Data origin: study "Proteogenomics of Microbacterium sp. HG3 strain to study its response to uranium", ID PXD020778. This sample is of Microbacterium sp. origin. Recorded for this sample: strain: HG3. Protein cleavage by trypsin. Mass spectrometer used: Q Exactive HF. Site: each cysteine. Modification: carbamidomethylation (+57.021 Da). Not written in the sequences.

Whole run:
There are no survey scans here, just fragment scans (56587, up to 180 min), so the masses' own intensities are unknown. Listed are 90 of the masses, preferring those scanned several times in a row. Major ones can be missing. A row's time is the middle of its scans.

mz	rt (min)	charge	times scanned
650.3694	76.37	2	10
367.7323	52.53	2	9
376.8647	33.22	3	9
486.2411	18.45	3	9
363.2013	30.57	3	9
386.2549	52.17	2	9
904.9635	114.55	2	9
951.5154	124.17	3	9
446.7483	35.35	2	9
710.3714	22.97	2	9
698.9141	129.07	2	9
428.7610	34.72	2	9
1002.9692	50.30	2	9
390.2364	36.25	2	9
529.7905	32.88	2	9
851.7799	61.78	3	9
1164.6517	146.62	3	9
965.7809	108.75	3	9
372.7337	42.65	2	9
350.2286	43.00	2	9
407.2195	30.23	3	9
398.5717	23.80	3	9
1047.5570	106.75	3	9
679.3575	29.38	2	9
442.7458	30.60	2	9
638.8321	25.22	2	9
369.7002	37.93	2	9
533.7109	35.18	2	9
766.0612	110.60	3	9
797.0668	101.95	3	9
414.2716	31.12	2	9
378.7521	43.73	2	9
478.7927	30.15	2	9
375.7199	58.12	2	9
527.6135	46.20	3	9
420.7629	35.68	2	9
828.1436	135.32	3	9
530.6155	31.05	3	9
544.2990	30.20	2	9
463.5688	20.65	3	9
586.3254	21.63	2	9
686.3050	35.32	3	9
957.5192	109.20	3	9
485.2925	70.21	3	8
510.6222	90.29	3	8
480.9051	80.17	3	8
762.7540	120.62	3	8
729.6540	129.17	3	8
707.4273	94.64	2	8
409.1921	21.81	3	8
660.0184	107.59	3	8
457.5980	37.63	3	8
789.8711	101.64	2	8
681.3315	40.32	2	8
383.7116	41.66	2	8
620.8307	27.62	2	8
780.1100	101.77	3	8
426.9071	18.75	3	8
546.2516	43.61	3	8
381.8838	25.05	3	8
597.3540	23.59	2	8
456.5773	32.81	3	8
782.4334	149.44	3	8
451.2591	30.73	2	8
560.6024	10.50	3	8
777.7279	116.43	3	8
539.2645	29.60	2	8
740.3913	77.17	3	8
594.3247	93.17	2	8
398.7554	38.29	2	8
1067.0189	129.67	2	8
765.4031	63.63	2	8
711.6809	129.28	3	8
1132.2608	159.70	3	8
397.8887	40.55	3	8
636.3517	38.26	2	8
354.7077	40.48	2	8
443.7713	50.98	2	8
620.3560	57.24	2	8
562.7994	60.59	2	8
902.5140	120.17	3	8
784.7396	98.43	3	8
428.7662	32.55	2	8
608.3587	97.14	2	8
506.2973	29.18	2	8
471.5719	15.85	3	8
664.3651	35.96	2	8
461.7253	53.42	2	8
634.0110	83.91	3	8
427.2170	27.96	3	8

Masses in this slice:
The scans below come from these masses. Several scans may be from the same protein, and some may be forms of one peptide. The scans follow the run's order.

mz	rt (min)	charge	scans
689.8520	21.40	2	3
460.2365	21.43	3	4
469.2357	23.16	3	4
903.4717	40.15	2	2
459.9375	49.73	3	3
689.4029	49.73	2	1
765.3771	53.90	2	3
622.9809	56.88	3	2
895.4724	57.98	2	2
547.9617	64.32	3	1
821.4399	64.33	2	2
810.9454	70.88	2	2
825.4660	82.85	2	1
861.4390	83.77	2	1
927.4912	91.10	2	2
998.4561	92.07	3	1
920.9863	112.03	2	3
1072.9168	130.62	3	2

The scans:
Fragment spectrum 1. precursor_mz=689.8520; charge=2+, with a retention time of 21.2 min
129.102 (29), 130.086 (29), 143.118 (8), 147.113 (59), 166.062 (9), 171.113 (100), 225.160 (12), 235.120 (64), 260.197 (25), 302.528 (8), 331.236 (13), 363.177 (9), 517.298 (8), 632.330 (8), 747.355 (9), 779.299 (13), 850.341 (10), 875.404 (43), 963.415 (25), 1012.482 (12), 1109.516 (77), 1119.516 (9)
Call: VAVPHQDDADALK (confidence 0.99)
Identified fragments:
y1-H2O: 129.102
y1-NH3: 130.086
a2: 143.118
y1: 147.113
b2: 171.113
internal PH: 235.120
y2: 260.197
y3: 331.236
internal PHQ: 363.177
y5: 517.298
y6: 632.330
y7: 747.355
y8: 875.404
y9: 1012.482
y10: 1109.516
b11: 1119.516

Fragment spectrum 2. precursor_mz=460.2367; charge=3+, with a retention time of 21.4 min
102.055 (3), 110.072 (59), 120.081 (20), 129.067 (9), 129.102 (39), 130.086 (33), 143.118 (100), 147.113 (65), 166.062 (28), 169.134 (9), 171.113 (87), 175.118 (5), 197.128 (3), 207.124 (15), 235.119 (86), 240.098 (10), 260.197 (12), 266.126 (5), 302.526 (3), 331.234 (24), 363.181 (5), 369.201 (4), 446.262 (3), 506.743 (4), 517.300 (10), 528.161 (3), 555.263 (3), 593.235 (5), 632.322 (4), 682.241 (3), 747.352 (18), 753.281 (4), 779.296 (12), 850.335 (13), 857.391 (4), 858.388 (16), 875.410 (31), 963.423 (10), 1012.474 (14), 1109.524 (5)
Same neutral mass as scan 1, in a different charge state and at about the same time. Recurring here: scan 1's y2, y3, y5, y6, y7, y8, y9 and y10.
Call: VAVPHQDDADALK (confidence 0.99)
Identified fragments:
imm(H): 110.072
y1-H2O: 129.102
y1-NH3: 130.086
a2: 143.118
y1: 147.113
internal VP-CO: 169.134
b2: 171.113
internal VP: 197.128
internal PH-CO: 207.124
internal PH: 235.119
y2: 260.197
internal HQ: 266.126
y3: 331.234
internal PHQ: 363.181
y4: 446.262
y9 2+: 506.743
y5: 517.300
y10 2+: 555.263
internal PHQDD: 593.235
y6: 632.322
y7: 747.352
y8-NH3: 858.388
y8: 875.410
y9: 1012.474
y10: 1109.524

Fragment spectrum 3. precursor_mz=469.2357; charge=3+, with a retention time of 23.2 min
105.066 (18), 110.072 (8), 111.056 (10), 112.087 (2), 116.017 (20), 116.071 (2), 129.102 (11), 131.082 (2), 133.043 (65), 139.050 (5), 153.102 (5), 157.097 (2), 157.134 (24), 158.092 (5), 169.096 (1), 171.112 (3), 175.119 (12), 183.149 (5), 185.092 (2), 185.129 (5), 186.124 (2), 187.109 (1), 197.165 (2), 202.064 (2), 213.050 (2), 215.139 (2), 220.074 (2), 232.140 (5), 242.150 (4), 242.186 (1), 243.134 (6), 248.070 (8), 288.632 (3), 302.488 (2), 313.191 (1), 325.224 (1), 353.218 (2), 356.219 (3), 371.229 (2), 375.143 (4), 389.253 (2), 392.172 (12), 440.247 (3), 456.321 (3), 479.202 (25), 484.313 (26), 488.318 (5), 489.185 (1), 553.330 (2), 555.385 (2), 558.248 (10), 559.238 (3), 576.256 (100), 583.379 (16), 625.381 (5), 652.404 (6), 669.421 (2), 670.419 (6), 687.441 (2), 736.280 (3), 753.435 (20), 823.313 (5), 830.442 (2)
Call: KLEIVSCPSCGR (confidence 0.99)
Identified fragments:
imm(R-NH3): 112.087
imm(C(cam)): 133.043
internal PS-CO: 157.097
y1-NH3: 158.092
internal VS-H2O: 169.096
y1: 175.119
internal PS: 185.092
internal VS: 187.109
internal LE-CO: 215.139
internal SC-CO: 220.074
y2: 232.140
b2: 242.186
internal LE: 243.134
internal SC: 248.070
y5 2+: 288.632
b3-H2O: 353.218
internal LEI: 356.219
b3: 371.229
y3-NH3: 375.143
y3: 392.172
a4: 456.321
y4: 479.202
b4: 484.313
a5: 555.385
y5-H2O: 558.248
y5: 576.256
b5: 583.379
b6-H2O: 652.404
b6: 670.419
y6: 736.280
y7: 823.313
b7: 830.442

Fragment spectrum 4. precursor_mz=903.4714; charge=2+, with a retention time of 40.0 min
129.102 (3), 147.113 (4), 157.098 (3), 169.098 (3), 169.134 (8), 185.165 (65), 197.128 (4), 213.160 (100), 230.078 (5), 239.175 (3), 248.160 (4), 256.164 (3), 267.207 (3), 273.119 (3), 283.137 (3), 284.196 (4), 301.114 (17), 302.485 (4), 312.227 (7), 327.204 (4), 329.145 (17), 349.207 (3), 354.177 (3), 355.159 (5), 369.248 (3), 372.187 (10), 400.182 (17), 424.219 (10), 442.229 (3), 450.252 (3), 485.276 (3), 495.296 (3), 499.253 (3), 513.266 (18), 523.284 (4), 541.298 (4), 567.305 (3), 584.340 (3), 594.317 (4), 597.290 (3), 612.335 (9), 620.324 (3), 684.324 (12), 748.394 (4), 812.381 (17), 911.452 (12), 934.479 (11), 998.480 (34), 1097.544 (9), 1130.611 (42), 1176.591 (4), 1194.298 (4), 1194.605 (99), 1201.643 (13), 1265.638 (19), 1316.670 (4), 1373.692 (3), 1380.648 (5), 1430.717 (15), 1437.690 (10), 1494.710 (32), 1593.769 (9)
Call: VLVGGDAPVSVQSM[+15.9949]TTTK (confidence 0.99)
Identified fragments:
y1-H2O: 129.102
y1: 147.113
internal VG: 157.098
internal AP: 169.098
internal PV-CO: 169.134
a2: 185.165
internal PV: 197.128
b2: 213.160
internal GGD: 230.078
y2: 248.160
internal GGDA: 301.114
b3: 312.227
internal LVGG: 327.204
internal VGGD: 329.145
y3: 349.207
b4: 369.248
y4: 450.252
b6-H2O: 523.284
b6: 541.298
a7: 584.340
y5: 597.290
b7: 612.335
y6-CH4SO: 620.324
y6: 684.324
y7: 812.381
y8: 911.452
y9-CH4SO: 934.479
y9: 998.480
y10: 1097.544
y11-H2O: 1176.591
y11: 1194.605
y12-CH4SO: 1201.643
y12: 1265.638
y13-CH4SO: 1316.670
y14-CH4SO: 1373.692
y15-CH4SO: 1430.717
y14: 1437.690
y15: 1494.710
y16: 1593.769

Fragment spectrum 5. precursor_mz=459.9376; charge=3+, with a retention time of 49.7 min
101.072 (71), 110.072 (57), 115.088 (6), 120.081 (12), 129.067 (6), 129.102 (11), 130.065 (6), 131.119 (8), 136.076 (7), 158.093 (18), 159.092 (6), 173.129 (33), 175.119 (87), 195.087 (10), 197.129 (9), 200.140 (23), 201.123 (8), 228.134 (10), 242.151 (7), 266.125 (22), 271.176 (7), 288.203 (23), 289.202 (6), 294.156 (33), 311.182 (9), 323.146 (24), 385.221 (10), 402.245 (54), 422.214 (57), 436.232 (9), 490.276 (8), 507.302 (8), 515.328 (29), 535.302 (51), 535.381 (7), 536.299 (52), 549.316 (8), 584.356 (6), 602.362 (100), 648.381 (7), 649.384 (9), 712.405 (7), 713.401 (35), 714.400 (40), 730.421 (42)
Call: VGHQILQSLNLR (confidence 0.99)
Identified fragments:
imm(Q): 101.072
imm(H): 110.072
a2: 129.102
y1-NH3: 158.093
internal SL-CO: 173.129
y1: 175.119
internal GH: 195.087
internal LN-CO: 200.140
internal SL: 201.123
internal LN: 228.134
internal QI: 242.151
internal HQ: 266.125
y2-NH3: 271.176
y2: 288.203
b3: 294.156
internal GHQ: 323.146
y3-NH3: 385.221
y3: 402.245
b4: 422.214
internal GHQI: 436.232
a5: 507.302
y4: 515.328
b5: 535.302
y5-H2O: 584.356
y5: 602.362
b6: 648.381
y6-H2O: 712.405
y6: 730.421

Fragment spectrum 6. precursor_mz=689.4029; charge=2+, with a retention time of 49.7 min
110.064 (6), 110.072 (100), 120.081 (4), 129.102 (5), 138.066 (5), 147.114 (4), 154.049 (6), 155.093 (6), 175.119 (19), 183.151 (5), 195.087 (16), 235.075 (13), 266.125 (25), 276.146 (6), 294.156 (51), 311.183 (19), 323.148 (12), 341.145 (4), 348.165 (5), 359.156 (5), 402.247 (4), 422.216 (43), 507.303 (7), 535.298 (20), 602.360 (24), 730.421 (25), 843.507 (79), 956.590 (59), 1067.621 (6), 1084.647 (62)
Same neutral mass as scan 5, in a different charge state and at about the same time. Recurring here: scan 5's b3, b4, b5, y1, y3, y5 and y6.
Call: VGHQILQSLNLR (confidence 0.99)
Identified fragments:
imm(H): 110.072
a2: 129.102
y1: 175.119
internal GH: 195.087
internal HQ: 266.125
b3-H2O: 276.146
b3: 294.156
internal GHQ: 323.148
y3: 402.247
b4: 422.216
a5: 507.303
b5: 535.298
y5: 602.360
y6: 730.421
y7: 843.507
y8: 956.590
y9-NH3: 1067.621
y9: 1084.647

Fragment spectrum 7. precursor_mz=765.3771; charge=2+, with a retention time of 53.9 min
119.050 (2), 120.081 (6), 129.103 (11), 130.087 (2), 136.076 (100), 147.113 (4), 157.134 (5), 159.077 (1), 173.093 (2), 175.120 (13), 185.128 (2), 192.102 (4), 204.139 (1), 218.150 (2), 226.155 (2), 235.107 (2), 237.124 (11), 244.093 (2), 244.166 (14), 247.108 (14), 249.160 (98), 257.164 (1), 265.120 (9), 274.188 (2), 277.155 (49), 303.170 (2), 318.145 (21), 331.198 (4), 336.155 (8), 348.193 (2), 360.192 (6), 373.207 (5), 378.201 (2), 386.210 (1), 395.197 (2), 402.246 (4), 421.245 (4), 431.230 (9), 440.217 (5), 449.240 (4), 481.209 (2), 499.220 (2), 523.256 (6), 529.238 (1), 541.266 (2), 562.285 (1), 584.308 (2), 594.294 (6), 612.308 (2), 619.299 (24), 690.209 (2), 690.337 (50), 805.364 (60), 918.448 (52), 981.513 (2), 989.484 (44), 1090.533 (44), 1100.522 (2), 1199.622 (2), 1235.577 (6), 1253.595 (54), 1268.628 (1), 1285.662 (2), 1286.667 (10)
Call: YIYTAIDAGCGAVR (confidence 0.99)
Identified fragments:
imm(Y): 136.076
internal AI-CO: 157.134
internal TA: 173.093
y1: 175.120
internal AI: 185.128
internal YT-CO: 237.124
internal DAG: 244.093
internal YT-H2O: 247.108
a2: 249.160
y2-NH3: 257.164
internal YT: 265.120
y2: 274.188
b2: 277.155
internal YTA-H2O: 318.145
internal YTA: 336.155
internal IYT-H2O: 360.192
internal IYT: 378.201
y4: 402.246
b3: 440.217
internal IYTA: 449.240
b4-H2O: 523.256
b4: 541.266
a5: 584.308
b5-H2O: 594.294
b5: 612.308
y6: 619.299
y7: 690.337
y8: 805.364
y9: 918.448
y10: 989.484
y11: 1090.533
y12-H2O: 1235.577
y12: 1253.595

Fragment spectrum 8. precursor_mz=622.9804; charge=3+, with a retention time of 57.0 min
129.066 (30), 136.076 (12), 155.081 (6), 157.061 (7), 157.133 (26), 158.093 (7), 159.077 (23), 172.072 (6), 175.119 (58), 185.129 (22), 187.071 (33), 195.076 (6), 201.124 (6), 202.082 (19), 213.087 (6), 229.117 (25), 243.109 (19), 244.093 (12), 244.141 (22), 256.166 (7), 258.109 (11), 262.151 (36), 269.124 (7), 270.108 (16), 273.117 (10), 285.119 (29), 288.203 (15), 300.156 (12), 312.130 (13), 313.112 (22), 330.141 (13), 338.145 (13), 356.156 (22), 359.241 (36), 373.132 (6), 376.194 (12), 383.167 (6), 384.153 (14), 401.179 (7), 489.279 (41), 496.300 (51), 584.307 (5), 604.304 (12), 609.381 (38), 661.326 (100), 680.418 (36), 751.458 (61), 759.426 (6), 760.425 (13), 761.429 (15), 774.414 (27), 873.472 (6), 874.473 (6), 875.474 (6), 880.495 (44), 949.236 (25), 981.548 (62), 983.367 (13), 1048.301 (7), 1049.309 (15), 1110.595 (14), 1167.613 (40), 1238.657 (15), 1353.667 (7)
Call: AGNSALDAGETEAALHALR (confidence 0.99)
Identified fragments:
b2: 129.066
internal AL-CO: 157.133
y1-NH3: 158.093
internal SA: 159.077
internal GN: 172.072
y1: 175.119
internal AL: 185.129
internal DA: 187.071
internal LD-CO: 201.124
internal NS: 202.082
internal LD: 229.117
b3: 243.109
internal DAG: 244.093
internal AAL: 256.166
internal AGE: 258.109
internal NSA: 273.117
y2: 288.203
internal ALD: 300.156
b4-H2O: 312.130
b4-NH3: 313.112
b4: 330.141
y3: 359.241
internal DAGE: 373.132
b5-H2O: 383.167
b5-NH3: 384.153
b5: 401.179
y4: 496.300
y11 2+: 584.307
y5: 609.381
y6: 680.418
y7: 751.458
y8: 880.495
y9: 981.548
y10: 1110.595
y11: 1167.613
y12: 1238.657
y13: 1353.667

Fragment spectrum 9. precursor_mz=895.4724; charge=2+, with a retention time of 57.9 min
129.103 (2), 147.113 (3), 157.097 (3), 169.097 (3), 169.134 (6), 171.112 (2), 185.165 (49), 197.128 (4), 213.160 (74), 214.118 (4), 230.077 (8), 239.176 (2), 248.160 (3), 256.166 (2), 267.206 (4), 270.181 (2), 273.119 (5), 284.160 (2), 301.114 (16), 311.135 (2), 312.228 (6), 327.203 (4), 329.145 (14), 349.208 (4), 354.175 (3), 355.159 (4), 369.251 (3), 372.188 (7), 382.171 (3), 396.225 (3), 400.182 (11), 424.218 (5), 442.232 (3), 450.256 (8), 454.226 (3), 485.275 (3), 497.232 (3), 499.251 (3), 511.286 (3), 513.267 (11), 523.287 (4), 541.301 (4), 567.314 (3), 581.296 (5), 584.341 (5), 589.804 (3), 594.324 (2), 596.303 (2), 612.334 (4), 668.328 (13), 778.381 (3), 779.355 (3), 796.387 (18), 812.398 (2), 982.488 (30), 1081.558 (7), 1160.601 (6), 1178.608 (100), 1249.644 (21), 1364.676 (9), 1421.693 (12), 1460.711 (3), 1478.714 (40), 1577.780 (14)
Compared with scan 4, this peptide measures about 16.00 Da lighter. Recurring here: scan 4's b3, b4, b6, b7, y1, y2, y3 and y4. Shifted by that mass: scan 4's y5 to 581.296, y6 to 668.328, y7 to 796.387, y9 to 982.488, y10 to 1081.558.
Call: VLVGGDAPVSVQSMTTTK (confidence 0.99)
Identified fragments:
y1-H2O: 129.103
y1: 147.113
internal VG: 157.097
internal AP: 169.097
internal PV-CO: 169.134
a2: 185.165
internal PV: 197.128
b2: 213.160
internal VGG: 214.118
internal GGD: 230.077
y2: 248.160
internal LVG: 270.181
internal PVS: 284.160
internal GGDA: 301.114
b3: 312.228
internal LVGG: 327.203
internal VGGD: 329.145
y3: 349.208
b4: 369.251
y4: 450.256
internal PVSVQ: 511.286
b6-H2O: 523.287
b6: 541.301
y5: 581.296
a7: 584.341
y11 2+: 589.804
b7-H2O: 594.324
b7: 612.334
y6: 668.328
y7-H2O: 778.381
y7-NH3: 779.355
y7: 796.387
y9: 982.488
y10: 1081.558
y11-H2O: 1160.601
y11: 1178.608
y12: 1249.644
y13: 1364.676
y14: 1421.693
y15-H2O: 1460.711
y15: 1478.714
y16: 1577.780

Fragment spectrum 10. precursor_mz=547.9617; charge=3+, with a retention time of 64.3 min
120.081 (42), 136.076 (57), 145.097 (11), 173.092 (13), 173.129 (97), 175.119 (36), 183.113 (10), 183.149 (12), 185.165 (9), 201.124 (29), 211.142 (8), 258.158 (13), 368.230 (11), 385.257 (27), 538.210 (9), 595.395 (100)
Call: TVTTEADETVPLPLR (confidence 0.90)
Identified fragments:
a2: 173.129
y1: 175.119
b2-H2O: 183.113
internal PL-CO: 183.149
b2: 201.124
internal PL: 211.142
y3-NH3: 368.230
y3: 385.257
y5: 595.395

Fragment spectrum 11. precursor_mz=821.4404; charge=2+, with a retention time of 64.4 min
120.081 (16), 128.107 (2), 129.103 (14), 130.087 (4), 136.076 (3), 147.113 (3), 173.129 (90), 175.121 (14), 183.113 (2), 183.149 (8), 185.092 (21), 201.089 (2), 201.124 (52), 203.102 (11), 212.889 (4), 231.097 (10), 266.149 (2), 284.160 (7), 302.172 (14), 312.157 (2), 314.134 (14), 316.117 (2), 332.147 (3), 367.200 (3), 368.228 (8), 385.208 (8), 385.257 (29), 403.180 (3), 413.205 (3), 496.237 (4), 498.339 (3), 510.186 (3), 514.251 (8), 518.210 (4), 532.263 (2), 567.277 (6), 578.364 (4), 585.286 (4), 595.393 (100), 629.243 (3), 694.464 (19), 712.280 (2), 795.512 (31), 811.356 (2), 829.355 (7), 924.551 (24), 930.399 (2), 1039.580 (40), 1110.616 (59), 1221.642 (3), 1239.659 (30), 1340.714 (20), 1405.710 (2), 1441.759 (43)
Same neutral mass as scan 10, at another charge and at about the same time. Recurring here: scan 10's b2, y1, y3 and y5.
Call: TVTTEADETVPLPLR (confidence 0.99)
Identified fragments:
a2: 173.129
y1: 175.121
b2-H2O: 183.113
internal TT-H2O: 185.092
internal EA: 201.089
b2: 201.124
internal TT: 203.102
internal TE: 231.097
b3-H2O: 284.160
b3: 302.172
internal TTE-H2O: 314.134
internal EAD: 316.117
internal TTE: 332.147
y3-NH3: 368.228
b4-H2O: 385.208
y3: 385.257
internal TTEA: 403.180
y4: 498.339
b5-H2O: 514.251
b5: 532.263
y5-NH3: 578.364
b6-H2O: 585.286
y5: 595.393
y6: 694.464
y7: 795.512
b8-H2O: 829.355
y8: 924.551
b9-H2O: 930.399
y9: 1039.580
y10: 1110.616
y11-H2O: 1221.642
y11: 1239.659
y12: 1340.714
y13: 1441.759

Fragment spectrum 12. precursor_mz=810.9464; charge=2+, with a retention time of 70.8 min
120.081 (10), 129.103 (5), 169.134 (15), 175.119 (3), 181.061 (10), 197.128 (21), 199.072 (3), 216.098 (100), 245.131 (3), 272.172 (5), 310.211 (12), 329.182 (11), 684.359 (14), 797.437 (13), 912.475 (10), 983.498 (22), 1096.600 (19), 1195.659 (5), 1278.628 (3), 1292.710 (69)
Call: SQIPVIADIHFQPR (confidence 0.99)
Identified fragments:
imm(F): 120.081
internal PV-CO: 169.134
y1: 175.119
internal PV: 197.128
b2-NH3: 199.072
b2: 216.098
y2: 272.172
internal IPV: 310.211
b3: 329.182
y5: 684.359
y6: 797.437
y7: 912.475
y8: 983.498
y9: 1096.600
y10: 1195.659
y11: 1292.710

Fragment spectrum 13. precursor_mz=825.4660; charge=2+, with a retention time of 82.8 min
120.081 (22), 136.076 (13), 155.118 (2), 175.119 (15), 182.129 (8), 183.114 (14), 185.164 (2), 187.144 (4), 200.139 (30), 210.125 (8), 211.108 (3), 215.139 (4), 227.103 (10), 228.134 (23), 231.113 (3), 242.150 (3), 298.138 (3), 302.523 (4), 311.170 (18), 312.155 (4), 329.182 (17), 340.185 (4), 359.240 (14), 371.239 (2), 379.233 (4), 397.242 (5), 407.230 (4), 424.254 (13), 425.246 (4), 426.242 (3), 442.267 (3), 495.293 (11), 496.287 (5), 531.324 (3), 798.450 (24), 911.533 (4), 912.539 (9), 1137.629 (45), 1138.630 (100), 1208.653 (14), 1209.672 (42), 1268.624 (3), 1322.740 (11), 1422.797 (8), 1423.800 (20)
Call: QVTIAPELPGGLDAIR (confidence 0.99)
Identified fragments:
y1: 175.119
internal TI-CO: 187.144
a2: 200.139
b2-H2O: 210.125
b2-NH3: 211.108
internal TI: 215.139
internal PE: 227.103
b2: 228.134
internal APE: 298.138
b3-H2O: 311.170
b3-NH3: 312.155
b3: 329.182
internal PEL: 340.185
y3: 359.240
b4-H2O: 424.254
b4: 442.267
b5-H2O: 495.293
y8: 798.450
y9: 911.533
y11: 1137.629
y14: 1422.797

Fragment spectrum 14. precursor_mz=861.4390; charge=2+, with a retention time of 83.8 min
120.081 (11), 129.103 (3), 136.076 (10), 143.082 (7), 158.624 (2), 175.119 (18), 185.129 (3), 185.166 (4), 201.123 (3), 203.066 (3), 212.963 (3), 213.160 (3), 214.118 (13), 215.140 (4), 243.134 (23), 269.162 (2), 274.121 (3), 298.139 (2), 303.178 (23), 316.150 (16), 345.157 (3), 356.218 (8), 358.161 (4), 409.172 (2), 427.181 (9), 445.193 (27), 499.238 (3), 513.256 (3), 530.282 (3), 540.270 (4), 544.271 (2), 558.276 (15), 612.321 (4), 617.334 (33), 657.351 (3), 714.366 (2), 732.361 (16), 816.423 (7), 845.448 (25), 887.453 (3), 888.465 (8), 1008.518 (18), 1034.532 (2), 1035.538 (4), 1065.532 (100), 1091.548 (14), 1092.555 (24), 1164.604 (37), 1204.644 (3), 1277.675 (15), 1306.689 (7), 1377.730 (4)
Call: SDLELVGYIDGGTVGAR (confidence 0.99)
Identified fragments:
imm(Y): 136.076
y1: 175.119
internal LV-CO: 185.166
internal TV: 201.123
b2: 203.066
internal LV: 213.160
internal LE-CO: 215.140
internal LE: 243.134
b3-H2O: 298.139
y3: 303.178
b3: 316.150
internal LEL: 356.218
internal DLE: 358.161
b4-H2O: 427.181
b4: 445.193
a5: 530.282
b5-H2O: 540.270
b5: 558.276
y7: 617.334
b6: 657.351
b7: 714.366
y8: 732.361
y9: 845.448
y10: 1008.518
y11: 1065.532
y12: 1164.604
y13: 1277.675
Probable second peptide in the scan: AAAMATLGFAGVEIDGAR/2 at m/z 860.94, with b2 143.082, b3 214.118, b4 345.157, y8 816.423, y9 887.453, y10 1034.532, y11 1091.548

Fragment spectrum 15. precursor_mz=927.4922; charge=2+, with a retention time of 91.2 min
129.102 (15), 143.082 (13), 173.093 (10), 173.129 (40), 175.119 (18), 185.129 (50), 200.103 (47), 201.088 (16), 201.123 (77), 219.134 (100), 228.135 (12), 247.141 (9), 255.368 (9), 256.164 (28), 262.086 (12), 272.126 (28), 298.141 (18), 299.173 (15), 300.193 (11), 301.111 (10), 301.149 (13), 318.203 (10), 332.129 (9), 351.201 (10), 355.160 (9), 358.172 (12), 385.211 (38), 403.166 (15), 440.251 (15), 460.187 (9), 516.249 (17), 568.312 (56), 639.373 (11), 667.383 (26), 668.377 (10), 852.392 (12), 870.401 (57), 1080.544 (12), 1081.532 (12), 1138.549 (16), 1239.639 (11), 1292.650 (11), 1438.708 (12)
Call: IAAEMGPEAPLGTAQVVTV (confidence 0.90)
Identified fragments:
internal AA: 143.082
internal TA: 173.093
b2: 185.129
internal AQ: 200.103
internal AE: 201.088
y2-H2O: 201.123
y2: 219.134
internal QV: 228.135
b3: 256.164
internal AAE: 272.126
internal PEA: 298.141
internal AQV: 299.173
y3-H2O: 300.193
internal TAQ: 301.149
y3: 318.203
internal AEM: 332.129
internal GPEA: 355.160
internal GTAQ: 358.172
b4: 385.211
internal AAEM: 403.166
internal PLGTA: 440.251
b5: 516.249
internal PLGTAQ: 568.312
b9-H2O: 852.392
b9: 870.401
b11: 1080.544

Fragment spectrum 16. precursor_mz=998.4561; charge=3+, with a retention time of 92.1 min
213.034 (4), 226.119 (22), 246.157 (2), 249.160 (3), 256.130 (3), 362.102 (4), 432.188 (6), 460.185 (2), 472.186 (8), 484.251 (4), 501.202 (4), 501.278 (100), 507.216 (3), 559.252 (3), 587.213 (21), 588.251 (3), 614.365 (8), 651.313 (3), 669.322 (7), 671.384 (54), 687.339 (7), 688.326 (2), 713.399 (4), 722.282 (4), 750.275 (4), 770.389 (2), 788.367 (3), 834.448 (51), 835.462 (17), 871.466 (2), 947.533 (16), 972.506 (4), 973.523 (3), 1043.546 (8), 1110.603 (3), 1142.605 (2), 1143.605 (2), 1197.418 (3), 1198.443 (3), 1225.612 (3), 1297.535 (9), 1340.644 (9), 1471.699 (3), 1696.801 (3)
Call: GVGDSTAVTCYDAPQMDDYLYGIPSAAR (confidence 0.90)
Identified fragments:
internal PQ: 226.119
y2: 246.157
internal PSA: 256.130
internal MDD: 362.102
internal PQMD: 472.186
y5-NH3: 484.251
y5: 501.278
internal PQMDD: 587.213
y6: 614.365
b8-H2O: 669.322
y7: 671.384
b8: 687.339
internal PQMDDY: 750.275
b9: 788.367
y8: 834.448
y9: 947.533
y10: 1110.603
y11: 1225.612
b13: 1297.535
y12: 1340.644
y13: 1471.699
y15: 1696.801

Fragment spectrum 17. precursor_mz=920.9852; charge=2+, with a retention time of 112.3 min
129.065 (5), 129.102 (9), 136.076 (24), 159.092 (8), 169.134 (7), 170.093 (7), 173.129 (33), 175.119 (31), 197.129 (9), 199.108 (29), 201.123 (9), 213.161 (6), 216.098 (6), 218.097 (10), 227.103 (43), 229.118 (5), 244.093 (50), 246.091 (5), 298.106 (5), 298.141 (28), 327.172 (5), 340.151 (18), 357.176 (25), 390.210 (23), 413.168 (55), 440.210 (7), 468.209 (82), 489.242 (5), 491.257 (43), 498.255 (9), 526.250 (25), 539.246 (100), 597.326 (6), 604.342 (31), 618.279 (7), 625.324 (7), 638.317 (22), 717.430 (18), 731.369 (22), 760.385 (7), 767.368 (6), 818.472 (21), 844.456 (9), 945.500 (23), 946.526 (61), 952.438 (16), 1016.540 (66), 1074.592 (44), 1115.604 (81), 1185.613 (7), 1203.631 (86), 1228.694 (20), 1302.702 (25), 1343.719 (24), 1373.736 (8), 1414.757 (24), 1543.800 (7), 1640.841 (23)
Call: TVPEADIVATLIEEANR (confidence 0.99)
Identified fragments:
a2: 173.129
y1: 175.119
b2: 201.123
internal PEA: 298.141
internal PEAD: 413.168
y4: 489.242
b5: 498.255
internal PEADI: 526.250
y5: 618.279
y6: 731.369
y7: 844.456
y8: 945.500
y9: 1016.540
y10: 1115.604
y11: 1228.694
y12: 1343.719
y13: 1414.757
y14: 1543.800
y15: 1640.841

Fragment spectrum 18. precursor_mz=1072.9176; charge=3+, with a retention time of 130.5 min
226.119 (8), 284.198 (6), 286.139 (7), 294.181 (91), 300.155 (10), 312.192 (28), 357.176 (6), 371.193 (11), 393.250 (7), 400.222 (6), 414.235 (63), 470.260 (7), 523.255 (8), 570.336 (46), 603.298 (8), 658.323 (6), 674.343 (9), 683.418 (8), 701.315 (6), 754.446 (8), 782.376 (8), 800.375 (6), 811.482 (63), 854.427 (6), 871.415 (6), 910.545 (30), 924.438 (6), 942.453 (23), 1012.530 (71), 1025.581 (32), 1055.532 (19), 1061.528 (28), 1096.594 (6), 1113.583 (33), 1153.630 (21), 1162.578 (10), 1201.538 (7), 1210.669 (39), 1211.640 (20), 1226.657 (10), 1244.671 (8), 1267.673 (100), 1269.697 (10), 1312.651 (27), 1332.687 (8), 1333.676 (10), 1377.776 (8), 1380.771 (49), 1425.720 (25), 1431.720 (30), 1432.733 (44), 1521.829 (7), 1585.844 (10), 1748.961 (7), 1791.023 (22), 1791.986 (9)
Call: no confident match
Seems to contain ions of: AGGLTDADVAALGEALPLTVLGGGADVGAIRPGAGI/3 at m/z 1072.59, with y5 414.235, y6 570.336, y7 683.418, b8 701.315, b9 800.375, y9 811.482, b10 871.415, y10 910.545, b11 942.453, b12 1055.532, y13 1153.630, y15 1267.673, b16 1425.720, y20 1791.023

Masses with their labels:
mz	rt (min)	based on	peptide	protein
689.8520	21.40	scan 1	VAVPHQDDADALK	ispG
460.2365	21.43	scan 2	VAVPHQDDADALK	ispG
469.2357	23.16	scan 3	KLEIVSCPSCGR	ispG
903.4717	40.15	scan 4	VLVGGDAPVSVQSM[+15.9949]TTTK	ispG
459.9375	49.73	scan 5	VGHQILQSLNLR	ispG
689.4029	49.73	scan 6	VGHQILQSLNLR	ispG
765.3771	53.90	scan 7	YIYTAIDAGCGAVR	ispG
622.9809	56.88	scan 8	AGNSALDAGETEAALHALR	-
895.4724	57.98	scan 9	VLVGGDAPVSVQSMTTTK	ispG
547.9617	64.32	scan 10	TVTTEADETVPLPLR	-
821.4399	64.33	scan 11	TVTTEADETVPLPLR	-
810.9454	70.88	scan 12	SQIPVIADIHFQPR	ispG
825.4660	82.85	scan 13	QVTIAPELPGGLDAIR	-
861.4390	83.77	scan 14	SDLELVGYIDGGTVGAR	-
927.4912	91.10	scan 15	IAAEMGPEAPLGTAQVVTV	ispG
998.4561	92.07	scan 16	GVGDSTAVTCYDAPQMDDYLYGIPSAAR	-
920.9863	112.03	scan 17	TVPEADIVATLIEEANR	ispG
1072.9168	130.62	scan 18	no label	-

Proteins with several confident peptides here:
- Scans 1, 2, 3, 4, 5, 6, 7, 9, 12, 15 and 17: 8 peptides of Flavodoxin-dependent (E)-4-hydroxy-3-methylbut-2-enyl-diphosphate synthase (ispG, A0ACD4B218, Microbacterium maritypicum). These scans cover residues 29-46, 70-82, 88-115, 260-271, 274-285 and 348-383 of its 383 residues.